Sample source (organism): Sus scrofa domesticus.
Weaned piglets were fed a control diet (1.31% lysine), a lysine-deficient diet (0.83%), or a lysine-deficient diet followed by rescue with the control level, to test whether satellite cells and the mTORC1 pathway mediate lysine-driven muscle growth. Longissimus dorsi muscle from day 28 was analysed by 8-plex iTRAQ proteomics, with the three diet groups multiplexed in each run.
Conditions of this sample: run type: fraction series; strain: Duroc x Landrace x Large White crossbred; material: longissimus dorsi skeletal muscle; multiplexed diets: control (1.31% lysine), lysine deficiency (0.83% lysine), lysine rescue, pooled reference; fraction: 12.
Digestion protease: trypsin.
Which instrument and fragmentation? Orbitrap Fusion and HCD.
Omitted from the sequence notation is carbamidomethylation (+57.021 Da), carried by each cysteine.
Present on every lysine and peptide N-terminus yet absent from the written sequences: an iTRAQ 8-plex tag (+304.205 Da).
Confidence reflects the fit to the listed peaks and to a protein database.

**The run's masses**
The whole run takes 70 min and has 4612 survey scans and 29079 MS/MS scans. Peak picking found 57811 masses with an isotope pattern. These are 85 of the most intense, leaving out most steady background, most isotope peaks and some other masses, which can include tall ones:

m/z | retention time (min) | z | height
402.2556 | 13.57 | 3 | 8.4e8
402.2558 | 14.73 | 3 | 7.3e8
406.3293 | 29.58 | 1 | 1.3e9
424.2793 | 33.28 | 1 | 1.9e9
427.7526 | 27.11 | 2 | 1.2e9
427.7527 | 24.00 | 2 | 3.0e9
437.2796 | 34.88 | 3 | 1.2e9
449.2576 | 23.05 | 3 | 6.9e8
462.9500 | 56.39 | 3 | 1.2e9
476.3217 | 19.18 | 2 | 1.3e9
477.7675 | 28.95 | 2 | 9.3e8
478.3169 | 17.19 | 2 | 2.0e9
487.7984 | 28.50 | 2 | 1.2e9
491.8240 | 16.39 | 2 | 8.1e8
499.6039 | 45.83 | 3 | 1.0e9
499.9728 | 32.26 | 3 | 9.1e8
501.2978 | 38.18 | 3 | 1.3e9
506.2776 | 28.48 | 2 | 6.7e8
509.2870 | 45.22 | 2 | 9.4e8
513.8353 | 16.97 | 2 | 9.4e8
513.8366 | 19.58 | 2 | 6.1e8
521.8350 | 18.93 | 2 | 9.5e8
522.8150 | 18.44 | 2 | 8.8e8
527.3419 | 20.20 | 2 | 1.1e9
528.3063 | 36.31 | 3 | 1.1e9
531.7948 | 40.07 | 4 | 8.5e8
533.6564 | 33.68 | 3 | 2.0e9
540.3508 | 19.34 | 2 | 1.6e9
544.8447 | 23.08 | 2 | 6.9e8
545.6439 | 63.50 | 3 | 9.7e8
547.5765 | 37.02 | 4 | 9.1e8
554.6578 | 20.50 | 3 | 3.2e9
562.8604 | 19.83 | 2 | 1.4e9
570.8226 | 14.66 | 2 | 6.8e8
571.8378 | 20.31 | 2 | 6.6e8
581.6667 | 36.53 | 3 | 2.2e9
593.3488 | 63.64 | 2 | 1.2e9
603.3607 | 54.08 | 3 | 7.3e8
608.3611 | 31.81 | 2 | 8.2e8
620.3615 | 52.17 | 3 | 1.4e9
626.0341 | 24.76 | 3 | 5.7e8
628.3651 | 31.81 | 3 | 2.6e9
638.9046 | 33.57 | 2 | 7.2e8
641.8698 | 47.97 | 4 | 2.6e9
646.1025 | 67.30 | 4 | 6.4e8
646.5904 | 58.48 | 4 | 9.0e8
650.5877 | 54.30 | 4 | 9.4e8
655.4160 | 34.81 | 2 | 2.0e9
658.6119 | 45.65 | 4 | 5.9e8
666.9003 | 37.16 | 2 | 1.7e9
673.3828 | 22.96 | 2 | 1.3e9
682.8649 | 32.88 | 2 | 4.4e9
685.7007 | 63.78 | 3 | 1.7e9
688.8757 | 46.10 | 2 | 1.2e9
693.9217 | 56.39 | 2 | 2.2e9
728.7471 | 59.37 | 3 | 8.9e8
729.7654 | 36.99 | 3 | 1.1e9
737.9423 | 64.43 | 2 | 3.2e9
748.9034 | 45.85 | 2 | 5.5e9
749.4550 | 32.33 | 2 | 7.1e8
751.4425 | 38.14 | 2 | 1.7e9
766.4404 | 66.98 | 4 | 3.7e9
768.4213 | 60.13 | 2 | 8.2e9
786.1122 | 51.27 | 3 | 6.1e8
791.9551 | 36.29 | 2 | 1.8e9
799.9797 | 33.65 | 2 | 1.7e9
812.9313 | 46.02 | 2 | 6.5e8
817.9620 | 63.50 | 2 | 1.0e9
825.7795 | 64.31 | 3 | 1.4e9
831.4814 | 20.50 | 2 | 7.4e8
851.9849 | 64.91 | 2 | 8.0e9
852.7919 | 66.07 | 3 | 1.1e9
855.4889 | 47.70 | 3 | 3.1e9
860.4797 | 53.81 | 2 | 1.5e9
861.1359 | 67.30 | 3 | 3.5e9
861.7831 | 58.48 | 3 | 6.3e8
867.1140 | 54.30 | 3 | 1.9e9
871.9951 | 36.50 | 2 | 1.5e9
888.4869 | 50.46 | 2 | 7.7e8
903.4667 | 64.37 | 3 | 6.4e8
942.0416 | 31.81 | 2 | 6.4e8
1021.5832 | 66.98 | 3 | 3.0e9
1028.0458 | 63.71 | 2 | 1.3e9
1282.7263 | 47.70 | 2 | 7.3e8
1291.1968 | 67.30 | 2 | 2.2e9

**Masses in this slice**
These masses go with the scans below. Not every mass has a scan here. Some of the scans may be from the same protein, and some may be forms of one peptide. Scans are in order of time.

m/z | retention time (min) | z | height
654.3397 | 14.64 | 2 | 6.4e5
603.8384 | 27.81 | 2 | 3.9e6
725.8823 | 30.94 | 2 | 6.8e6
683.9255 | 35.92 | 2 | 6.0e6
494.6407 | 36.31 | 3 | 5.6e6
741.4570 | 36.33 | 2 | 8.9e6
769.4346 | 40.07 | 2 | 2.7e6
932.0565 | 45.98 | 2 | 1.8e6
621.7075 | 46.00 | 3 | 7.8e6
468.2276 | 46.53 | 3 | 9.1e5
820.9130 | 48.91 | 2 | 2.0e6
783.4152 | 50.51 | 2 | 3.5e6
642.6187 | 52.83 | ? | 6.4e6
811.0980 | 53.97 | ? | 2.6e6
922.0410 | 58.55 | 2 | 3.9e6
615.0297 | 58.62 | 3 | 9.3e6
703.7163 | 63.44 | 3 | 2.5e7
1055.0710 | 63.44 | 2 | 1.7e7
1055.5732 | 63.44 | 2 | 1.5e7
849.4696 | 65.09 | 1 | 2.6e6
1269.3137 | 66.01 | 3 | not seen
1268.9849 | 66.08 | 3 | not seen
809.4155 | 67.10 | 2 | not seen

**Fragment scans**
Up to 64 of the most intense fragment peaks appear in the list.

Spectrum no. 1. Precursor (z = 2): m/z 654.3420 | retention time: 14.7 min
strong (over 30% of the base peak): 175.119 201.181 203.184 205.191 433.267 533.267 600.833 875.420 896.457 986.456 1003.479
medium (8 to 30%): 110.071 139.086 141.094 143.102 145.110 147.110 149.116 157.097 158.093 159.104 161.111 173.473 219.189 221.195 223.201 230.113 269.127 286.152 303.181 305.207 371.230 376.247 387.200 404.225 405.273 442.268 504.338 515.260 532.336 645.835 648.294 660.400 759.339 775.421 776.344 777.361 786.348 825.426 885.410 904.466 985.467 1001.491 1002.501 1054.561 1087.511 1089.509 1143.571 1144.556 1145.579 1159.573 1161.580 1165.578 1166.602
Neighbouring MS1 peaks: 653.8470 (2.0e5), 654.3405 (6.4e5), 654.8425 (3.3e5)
Interpreted peaks:
158.093  y1-NH3
175.119  y1
286.152  y2-NH3
303.181  y2
387.200  y3-NH3
404.225  y3
405.273  a1
433.267  b1
504.338  a2
515.260  y4-H2O
532.336  b2
533.267  y4
645.835  precursor-NH3^2+
648.294  y5
660.400  b3
759.339  y6-NH3
775.421  b4
776.344  y6
875.420  y7
904.466  b5
Hits:
1) QVQDETQR | 0.99

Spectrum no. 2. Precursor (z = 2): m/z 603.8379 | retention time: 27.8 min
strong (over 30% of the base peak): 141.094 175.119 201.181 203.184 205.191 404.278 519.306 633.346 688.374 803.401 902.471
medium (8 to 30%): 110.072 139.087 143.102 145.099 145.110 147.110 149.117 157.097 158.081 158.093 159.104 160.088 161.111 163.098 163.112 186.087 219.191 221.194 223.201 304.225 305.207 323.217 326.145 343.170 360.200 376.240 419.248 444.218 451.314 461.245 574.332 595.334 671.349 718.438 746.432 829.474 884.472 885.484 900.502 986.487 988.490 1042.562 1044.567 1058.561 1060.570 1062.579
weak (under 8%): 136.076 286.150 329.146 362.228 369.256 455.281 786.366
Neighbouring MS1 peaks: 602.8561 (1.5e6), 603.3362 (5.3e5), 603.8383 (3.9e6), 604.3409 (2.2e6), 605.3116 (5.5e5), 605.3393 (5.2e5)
Interpreted peaks:
158.093  y1-NH3
175.119  y1
286.150  y2-NH3
343.170  y3-NH3
360.200  y3
404.278  b1
444.218  y4-NH3
461.245  y4
519.306  b2
574.332  y5
595.334  precursor-NH3^2+
633.346  b3
671.349  y6-NH3
688.374  y6
718.438  a4
746.432  b4
786.366  y7-NH3
803.401  y7
829.474  b5-H2O
Hits:
1) VDNITGQR | 0.99

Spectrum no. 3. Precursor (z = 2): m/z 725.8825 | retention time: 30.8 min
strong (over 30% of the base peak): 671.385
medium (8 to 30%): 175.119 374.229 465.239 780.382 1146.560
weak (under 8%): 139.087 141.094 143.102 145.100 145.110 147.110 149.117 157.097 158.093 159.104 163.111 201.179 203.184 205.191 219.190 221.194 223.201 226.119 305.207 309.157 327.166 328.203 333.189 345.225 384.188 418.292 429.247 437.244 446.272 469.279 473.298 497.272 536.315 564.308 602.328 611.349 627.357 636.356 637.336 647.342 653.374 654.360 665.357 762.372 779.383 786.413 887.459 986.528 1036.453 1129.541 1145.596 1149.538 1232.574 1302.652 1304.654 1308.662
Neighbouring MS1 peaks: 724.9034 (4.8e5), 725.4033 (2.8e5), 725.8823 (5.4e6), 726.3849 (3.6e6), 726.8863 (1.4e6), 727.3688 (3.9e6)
Interpreted peaks:
158.093  y1-NH3
175.119  y1
226.119  internal PQ
309.157  internal PQT-H2O
327.166  internal PQT
345.225  y3
384.188  internal PQTG
429.247  y4-NH3
437.244  a1
446.272  y4
465.239  b1
497.272  internal PQTGL
536.315  a2
564.308  b2
653.374  y6-H2O
654.360  y6-NH3
665.357  b3
671.385  y6
762.372  b4-H2O
780.382  b4
786.413  y7
887.459  y8
986.528  y9
Hits:
1) CVTDPQTGLR | 0.99

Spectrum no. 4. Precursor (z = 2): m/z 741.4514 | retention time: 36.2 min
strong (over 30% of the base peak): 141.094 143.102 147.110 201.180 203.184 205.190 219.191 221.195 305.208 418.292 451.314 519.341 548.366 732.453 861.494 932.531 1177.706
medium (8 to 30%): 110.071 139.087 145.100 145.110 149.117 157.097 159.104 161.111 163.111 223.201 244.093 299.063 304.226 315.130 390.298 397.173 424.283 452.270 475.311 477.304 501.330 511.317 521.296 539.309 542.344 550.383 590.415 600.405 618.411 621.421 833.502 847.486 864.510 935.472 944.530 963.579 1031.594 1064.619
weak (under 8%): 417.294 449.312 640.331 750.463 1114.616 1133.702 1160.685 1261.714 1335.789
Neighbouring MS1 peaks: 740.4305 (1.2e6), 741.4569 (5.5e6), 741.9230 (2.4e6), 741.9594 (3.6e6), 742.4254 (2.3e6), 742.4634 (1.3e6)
Interpreted peaks:
315.130  internal NEA
390.298  a1
418.292  b1
451.314  y1
501.330  b2-H2O
519.341  b2
550.383  y2
590.415  a3
600.405  b3-H2O
618.411  b3
621.421  y3
732.453  b4
750.463  y4
833.502  a5
847.486  y5-NH3
861.494  b5
864.510  y5
932.531  b6
963.579  y6
1031.594  b7
1064.619  y7
Hits:
1) LTVNEAVK | 0.90

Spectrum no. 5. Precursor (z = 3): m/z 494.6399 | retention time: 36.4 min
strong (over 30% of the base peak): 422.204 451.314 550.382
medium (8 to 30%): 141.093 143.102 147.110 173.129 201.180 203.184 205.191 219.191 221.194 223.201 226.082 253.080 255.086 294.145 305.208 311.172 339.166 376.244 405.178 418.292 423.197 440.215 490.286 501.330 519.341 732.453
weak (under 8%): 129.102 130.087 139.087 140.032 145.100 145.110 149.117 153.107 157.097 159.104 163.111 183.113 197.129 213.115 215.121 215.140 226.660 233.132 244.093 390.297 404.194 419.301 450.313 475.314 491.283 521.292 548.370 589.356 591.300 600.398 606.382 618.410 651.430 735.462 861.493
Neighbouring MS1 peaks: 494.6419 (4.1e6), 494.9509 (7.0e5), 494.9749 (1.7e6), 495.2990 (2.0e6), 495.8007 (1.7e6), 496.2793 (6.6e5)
The same neutral mass as scan 4, at another charge and at about the same time. The peaks in common include that scan's b1, b2, b3, b4, b5, y1 and y2.
Interpreted peaks:
390.297  a1
418.292  b1
451.314  y1
501.330  b2-H2O
519.341  b2
550.382  y2
600.398  b3-H2O
618.410  b3
732.453  b4
861.493  b5
Hits:
1) LTVNEAVK | 0.99

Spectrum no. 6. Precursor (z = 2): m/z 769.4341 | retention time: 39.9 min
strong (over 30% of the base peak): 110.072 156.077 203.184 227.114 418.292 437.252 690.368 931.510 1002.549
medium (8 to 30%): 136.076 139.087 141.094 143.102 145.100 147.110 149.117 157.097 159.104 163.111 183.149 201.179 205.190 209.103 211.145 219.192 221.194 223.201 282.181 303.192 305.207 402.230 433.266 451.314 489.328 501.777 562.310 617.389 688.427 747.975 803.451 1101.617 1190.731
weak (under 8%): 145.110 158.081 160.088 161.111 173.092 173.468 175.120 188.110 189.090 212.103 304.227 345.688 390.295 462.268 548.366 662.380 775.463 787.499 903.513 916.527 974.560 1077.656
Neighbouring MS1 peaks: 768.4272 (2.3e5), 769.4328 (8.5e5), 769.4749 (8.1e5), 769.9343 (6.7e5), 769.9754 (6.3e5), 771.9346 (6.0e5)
Interpreted peaks:
110.072  imm. H
156.077  y1
183.149  internal PL-CO
209.103  y2-H2O
211.145  internal PL
227.114  y2
282.181  internal PLA
433.266  b1
437.252  y4
562.310  b2
662.380  a3
690.368  b3
775.463  a4
803.451  b4
903.513  a5
931.510  b5
1002.549  b6
1101.617  b7
Hits:
1) QEQIQAVPLAH | 0.99

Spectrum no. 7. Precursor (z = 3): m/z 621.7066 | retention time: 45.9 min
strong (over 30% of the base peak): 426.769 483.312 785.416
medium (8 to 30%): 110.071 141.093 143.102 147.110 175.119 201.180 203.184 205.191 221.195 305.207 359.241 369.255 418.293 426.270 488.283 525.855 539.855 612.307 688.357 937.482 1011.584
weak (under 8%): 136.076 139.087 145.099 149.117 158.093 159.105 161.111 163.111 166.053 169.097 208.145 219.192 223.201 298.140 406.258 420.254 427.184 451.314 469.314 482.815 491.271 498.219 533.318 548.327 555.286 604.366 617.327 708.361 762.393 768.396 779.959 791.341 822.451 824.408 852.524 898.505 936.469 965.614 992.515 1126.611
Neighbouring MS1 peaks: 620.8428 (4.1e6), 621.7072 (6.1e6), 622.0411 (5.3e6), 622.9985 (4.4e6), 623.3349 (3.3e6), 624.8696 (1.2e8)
Interpreted peaks:
158.093  y1-NH3
169.097  internal PA
175.119  y1
298.140  internal PAE
359.241  y3
369.255  b1^2+
426.769  b2^2+
427.184  internal PAEE
483.312  b3^2+
488.283  y4
498.219  internal PAEEA
539.855  b4^2+
555.286  y10-NH3^2+
617.327  y5
688.357  y6
768.396  y7-NH3
779.959  b9-NH3^2+
785.416  y7
852.524  b2
898.505  y8
965.614  b3
1011.584  y9
1126.611  y10
Hits:
1) KDLIPAEEALR | 0.99

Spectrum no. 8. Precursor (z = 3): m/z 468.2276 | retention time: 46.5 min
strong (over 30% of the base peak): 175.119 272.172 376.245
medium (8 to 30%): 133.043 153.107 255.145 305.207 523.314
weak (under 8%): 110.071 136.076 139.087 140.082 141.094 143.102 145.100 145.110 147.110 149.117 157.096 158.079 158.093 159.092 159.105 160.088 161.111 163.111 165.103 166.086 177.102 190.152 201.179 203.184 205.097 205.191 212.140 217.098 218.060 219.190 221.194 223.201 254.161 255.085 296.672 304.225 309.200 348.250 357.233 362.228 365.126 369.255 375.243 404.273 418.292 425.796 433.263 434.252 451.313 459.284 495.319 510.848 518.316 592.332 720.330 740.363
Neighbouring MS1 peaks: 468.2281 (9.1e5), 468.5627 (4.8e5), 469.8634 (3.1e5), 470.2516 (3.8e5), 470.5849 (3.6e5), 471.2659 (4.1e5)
Interpreted peaks:
133.043  imm. C(cam)
158.093  y1-NH3
175.119  y1
177.102  internal GF-CO
205.097  internal GF
218.060  internal CG
254.161  y2-H2O
255.145  y2-NH3
272.172  y2
348.250  a1
365.126  internal FCG
376.245  b1
495.319  a2
523.314  b2
720.330  y6
740.363  b4
Hits:
1) AFCGFEDPR | 0.98

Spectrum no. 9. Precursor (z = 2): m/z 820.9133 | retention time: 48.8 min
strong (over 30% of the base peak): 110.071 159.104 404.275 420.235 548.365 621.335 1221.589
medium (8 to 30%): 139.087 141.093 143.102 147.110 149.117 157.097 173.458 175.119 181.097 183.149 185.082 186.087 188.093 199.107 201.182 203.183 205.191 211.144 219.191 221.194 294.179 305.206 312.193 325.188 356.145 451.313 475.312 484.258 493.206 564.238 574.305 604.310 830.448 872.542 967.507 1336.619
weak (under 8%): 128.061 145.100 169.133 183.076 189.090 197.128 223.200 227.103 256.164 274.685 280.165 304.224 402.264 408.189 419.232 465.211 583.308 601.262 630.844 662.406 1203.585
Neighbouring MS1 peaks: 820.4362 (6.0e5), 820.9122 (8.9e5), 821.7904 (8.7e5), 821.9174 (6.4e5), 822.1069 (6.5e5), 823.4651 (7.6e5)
Interpreted peaks:
175.119  y1
408.189  y3-NH3
420.235  b1
601.262  internal PSTWE
604.310  y5-NH3
621.335  y5
1203.585  y10-H2O
1221.589  y10
Hits:
1) DPSTWEPVSYR | 0.50
2) another sequence or form | 0.50

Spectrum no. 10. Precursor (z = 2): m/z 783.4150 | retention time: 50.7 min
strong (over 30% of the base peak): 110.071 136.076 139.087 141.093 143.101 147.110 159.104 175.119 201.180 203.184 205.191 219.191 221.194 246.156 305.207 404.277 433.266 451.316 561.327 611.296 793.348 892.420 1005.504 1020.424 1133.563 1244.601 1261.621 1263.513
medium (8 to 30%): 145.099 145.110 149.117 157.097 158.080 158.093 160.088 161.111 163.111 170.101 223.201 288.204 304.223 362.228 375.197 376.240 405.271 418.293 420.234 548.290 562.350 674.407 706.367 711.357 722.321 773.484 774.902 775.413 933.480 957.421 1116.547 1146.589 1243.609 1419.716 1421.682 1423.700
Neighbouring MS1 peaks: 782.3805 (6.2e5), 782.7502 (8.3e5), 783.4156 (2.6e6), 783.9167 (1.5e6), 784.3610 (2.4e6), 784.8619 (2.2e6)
Interpreted peaks:
158.093  y1-NH3
175.119  y1
246.156  y2
375.197  y3
405.271  a1
433.266  b1
561.327  b2
674.407  b3
722.321  y6
773.484  b4
774.902  precursor-NH3^2+
793.348  y7
892.420  y8
1005.504  y9
1116.547  y10-NH3
1133.563  y10
Hits:
1) QQLVASMEEAR | 0.99

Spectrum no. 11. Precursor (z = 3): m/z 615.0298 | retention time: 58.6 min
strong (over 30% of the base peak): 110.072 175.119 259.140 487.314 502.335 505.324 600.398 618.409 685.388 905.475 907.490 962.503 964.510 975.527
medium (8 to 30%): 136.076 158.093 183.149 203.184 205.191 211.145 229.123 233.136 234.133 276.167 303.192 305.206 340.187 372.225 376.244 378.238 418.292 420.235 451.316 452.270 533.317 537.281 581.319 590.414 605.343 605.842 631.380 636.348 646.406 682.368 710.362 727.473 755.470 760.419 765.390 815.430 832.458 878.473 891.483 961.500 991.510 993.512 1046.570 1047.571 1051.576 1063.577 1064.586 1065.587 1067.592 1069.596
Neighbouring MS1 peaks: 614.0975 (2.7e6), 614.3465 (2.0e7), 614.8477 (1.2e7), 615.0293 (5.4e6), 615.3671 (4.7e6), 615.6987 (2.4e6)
Interpreted peaks:
110.072  imm. H
136.076  imm. Y
158.093  y1-NH3
175.119  y1
340.187  internal PLE
378.238  b4^2+
418.292  b1
487.314  b2-H2O
505.324  b2
537.281  y4
590.414  a3
600.398  b3-H2O
618.409  b3
636.348  y5
727.473  a4
755.470  b4
765.390  y6
878.473  y7
975.527  y8
Hits:
1) LSIHLPLEVAYQR | 0.99

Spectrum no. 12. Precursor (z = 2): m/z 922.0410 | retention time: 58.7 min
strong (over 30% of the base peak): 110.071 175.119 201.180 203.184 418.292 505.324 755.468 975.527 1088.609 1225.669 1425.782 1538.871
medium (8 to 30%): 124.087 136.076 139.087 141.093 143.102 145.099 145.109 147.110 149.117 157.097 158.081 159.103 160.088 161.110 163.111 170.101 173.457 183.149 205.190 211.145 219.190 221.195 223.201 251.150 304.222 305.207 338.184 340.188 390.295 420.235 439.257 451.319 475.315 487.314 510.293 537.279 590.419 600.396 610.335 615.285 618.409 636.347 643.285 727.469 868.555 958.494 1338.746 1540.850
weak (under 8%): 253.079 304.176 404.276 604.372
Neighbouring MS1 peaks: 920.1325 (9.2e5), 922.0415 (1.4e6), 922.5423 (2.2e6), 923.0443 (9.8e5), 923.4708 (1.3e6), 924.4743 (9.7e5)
The same neutral mass as scan 11, in a different charge state and at about the same time. Recurring here: scan 11's b1, b2, b3, b4, y1, y4, y5 and y8.
Interpreted peaks:
110.071  imm. H
136.076  imm. Y
175.119  y1
183.149  internal LP-CO
211.145  internal LP
251.150  internal IH
338.184  internal SIH
340.188  internal PLE
418.292  b1
439.257  internal PLEV
487.314  b2-H2O
505.324  b2
510.293  internal PLEVA
537.279  y4
590.419  a3
600.396  b3-H2O
604.372  b8^2+
618.409  b3
636.347  y5
755.468  b4
868.555  b5
958.494  y8-NH3
975.527  y8
1088.609  y9
1225.669  y10
1338.746  y11
1425.782  y12
Hits:
1) LSIHLPLEVAYQR | 0.98

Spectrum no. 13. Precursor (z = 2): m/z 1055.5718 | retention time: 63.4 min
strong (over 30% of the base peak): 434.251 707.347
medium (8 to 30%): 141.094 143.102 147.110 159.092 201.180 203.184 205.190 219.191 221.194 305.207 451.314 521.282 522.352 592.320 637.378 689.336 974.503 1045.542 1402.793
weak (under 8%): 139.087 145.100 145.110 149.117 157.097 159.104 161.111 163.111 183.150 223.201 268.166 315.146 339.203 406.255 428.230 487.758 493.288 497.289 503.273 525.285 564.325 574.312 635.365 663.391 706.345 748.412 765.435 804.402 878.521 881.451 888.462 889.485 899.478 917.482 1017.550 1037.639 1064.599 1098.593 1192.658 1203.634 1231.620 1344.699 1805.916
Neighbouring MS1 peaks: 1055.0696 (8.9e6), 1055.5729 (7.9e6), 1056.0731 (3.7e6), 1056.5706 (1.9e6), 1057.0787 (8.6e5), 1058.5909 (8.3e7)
Interpreted peaks:
159.092  imm. W
268.166  internal PLG
315.146  internal GAW
339.203  internal PLGA
406.255  a1
428.230  internal WLQ
434.251  b1
451.314  y1
493.288  a2
503.273  b2-H2O
521.282  b2
522.352  y2
564.325  a3
574.312  b3-H2O
592.320  b3
637.378  y3
689.336  b4-H2O
707.347  b4
748.412  y4-NH3
765.435  y4
804.402  b5
878.521  y5
889.485  a6
899.478  b6-H2O
917.482  b6
974.503  b7
1017.550  a8
1045.542  b8
1064.599  y6
1192.658  y8
1231.620  b9
1344.699  b10
1402.793  y10
Hits:
1) ESADPLGAWLQDAK via the M+1 peak | 0.99

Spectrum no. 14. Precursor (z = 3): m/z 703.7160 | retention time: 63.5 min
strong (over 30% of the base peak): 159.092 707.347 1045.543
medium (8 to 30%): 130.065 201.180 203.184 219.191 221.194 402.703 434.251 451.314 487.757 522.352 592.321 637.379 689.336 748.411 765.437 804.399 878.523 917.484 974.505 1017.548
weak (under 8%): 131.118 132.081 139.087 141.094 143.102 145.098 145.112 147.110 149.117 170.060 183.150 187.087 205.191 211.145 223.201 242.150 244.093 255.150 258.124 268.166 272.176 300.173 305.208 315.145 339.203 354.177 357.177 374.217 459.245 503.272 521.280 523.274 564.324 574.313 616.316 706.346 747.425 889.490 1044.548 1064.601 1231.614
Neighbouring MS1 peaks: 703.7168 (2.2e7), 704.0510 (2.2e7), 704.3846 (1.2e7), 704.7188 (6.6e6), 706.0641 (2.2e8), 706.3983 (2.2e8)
Interpreted peaks:
159.092  imm. W
183.150  internal PL-CO
211.145  internal PL
242.150  internal LQ
244.093  internal QD
258.124  internal AW
268.166  internal PLG
315.145  internal GAW
339.203  internal PLGA
357.177  internal LQD
374.217  y4-H2O^2+
434.251  b1
451.314  y1
503.272  b2-H2O
521.280  b2
522.352  y2
564.324  a3
574.313  b3-H2O
592.321  b3
637.379  y3
689.336  b4-H2O
707.347  b4
747.425  y4-H2O
748.411  y4-NH3
765.437  y4
804.399  b5
878.523  y5
889.490  a6
917.484  b6
974.505  b7
1017.548  a8
1045.543  b8
1064.601  y6
1231.614  b9
Hits:
1) ESADPLGAWLQDAK | 0.99

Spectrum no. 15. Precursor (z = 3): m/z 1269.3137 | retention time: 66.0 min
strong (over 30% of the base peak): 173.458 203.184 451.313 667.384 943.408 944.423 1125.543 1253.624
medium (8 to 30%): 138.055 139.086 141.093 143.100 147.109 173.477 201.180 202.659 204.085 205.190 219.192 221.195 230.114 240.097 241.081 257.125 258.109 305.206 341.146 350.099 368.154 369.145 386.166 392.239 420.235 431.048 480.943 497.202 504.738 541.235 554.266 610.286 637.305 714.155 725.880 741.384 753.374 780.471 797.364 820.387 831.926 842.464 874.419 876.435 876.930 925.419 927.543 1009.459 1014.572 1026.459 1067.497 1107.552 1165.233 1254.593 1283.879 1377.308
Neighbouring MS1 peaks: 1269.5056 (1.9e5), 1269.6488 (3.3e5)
Interpreted peaks:
368.154  internal QQE-H2O
386.166  internal QQE
392.239  b1
451.313  y1
667.384  y3
780.471  y4
797.364  b4
842.464  y12^2+
925.419  b5
927.543  y5
1009.459  b6-NH3
1014.572  y6
1026.459  b6
1125.543  b7
Hits:
1) SEEM[Oxidation]QTVQQEQLLQETQALQQSFLSEK via the M+1 peak | 0.65
2) SEEM[Oxidation]QTVQ[Deamidated]QEQLLQETQALQQSFLSEK | 0.10
3) another sequence or form | 0.25
The extra dalton could be deamidation or an isotope peak.

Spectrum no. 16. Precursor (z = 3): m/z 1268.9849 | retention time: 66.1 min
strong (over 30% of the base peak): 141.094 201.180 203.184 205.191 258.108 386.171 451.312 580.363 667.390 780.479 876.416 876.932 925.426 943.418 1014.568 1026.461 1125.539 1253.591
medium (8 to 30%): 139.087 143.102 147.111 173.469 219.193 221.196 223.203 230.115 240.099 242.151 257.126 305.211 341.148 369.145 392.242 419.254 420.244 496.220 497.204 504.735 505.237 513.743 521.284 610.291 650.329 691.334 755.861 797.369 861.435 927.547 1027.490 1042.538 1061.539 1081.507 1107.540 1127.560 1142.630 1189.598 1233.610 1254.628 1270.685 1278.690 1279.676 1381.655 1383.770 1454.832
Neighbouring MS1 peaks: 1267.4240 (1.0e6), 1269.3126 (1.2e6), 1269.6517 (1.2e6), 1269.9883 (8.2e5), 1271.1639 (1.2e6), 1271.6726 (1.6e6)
Interpreted peaks:
240.099  internal QE-H2O
242.151  internal QL
258.108  internal QE
305.211  intact tag
392.242  b1
451.312  y1
521.284  b2
580.363  y2
650.329  b3
667.390  y3
780.479  y4
797.369  b4
925.426  b5
927.547  y5
1014.568  y6
1026.461  b6
1061.539  b7-CH4SO
1107.540  b7-H2O
1125.539  b7
1142.630  y7
1189.598  b8-CH4SO
1253.591  b8
1270.685  y8
1381.655  b9
1383.770  y9
1454.832  y10
Hits:
1) SEEM[Oxidation]QTVQQEQLLQETQALQQSFLSEK | 0.99

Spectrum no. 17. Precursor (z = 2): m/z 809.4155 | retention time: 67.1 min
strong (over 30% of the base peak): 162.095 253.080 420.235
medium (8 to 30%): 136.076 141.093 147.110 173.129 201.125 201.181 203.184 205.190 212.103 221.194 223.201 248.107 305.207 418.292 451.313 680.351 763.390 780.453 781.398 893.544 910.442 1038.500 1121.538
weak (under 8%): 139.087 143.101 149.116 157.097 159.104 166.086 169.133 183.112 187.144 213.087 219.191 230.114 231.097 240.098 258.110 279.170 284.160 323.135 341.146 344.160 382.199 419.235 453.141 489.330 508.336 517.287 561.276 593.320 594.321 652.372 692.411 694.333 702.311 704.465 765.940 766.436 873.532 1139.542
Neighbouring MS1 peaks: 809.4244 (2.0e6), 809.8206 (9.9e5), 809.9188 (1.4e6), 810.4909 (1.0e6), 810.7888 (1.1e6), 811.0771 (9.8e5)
Interpreted peaks:
136.076  imm. Y
166.086  y1
279.170  y2
420.235  b1
517.287  b2
680.351  b3
763.390  b4-H2O
781.398  b4
910.442  b5
1038.500  b6
1121.538  b7-H2O
1139.542  b7
Hits:
1) DPYTEQTISLF | 0.99

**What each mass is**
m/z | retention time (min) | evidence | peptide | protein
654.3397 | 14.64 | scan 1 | QVQDETQR | Plectin (A0A8D0NHE9)
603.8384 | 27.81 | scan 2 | VDNITGQR | Plectin (A0A8D0NHE9)
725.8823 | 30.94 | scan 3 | CVTDPQTGLR | Plectin (A0A8D0NHE9)
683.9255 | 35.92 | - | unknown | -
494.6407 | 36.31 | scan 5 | LTVNEAVK | Plectin (A0A8D0NHE9)
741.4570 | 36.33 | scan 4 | LTVNEAVK | Plectin (A0A8D0NHE9)
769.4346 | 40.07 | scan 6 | QEQIQAVPLAH | Plectin (A0A8D0NHE9)
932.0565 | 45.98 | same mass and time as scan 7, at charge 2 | KDLIPAEEALR | Plectin (A0A8D0NHE9)
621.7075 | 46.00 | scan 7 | KDLIPAEEALR | Plectin (A0A8D0NHE9)
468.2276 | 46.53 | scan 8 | AFCGFEDPR | Plectin (A0A8D0NHE9)
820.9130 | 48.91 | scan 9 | DPSTWEPVSYR (uncertain) | Plectin (A0A8D0NHE9), if the peptide is right
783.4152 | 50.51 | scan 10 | QQLVASMEEAR | Plectin (A0A8D0NHE9)
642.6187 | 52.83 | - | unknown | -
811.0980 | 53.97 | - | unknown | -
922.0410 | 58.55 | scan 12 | LSIHLPLEVAYQR | Plectin (A0A8D0NHE9)
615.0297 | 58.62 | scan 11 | LSIHLPLEVAYQR | Plectin (A0A8D0NHE9)
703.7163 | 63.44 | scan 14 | ESADPLGAWLQDAK | Plectin (A0A8D0NHE9)
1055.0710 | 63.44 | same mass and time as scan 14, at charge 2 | ESADPLGAWLQDAK | Plectin (A0A8D0NHE9)
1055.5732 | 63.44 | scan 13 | ESADPLGAWLQDAK via the M+1 peak | Plectin (A0A8D0NHE9)
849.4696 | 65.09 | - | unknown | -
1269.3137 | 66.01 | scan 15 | SEEM[Oxidation]QTVQQEQLLQETQALQQSFLSEK via the M+1 peak (uncertain) | Plectin (A0A8D0NHE9), if the peptide is right
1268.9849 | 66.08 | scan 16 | SEEM[Oxidation]QTVQQEQLLQETQALQQSFLSEK | Plectin (A0A8D0NHE9)
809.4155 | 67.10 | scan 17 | DPYTEQTISLF | Plectin (A0A8D0NHE9)

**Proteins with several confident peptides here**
- Scans 1, 2, 3, 4, 5, 6, 7, 8, 10, 11, 12, 13, 14, 16 and 17: 12 peptides of Plectin (A0A8D0NHE9). These scans cover residues 1976-1989, 1992-2002, 2264-2271, 3235-3261, 3308-3318, 3510-3517, 4532-4542, 4547-4557, 4573-4585, 4867-4876, 5062-5069 and 5114-5122 of its 5470 residues. Scans 9 and 15 may belong here too.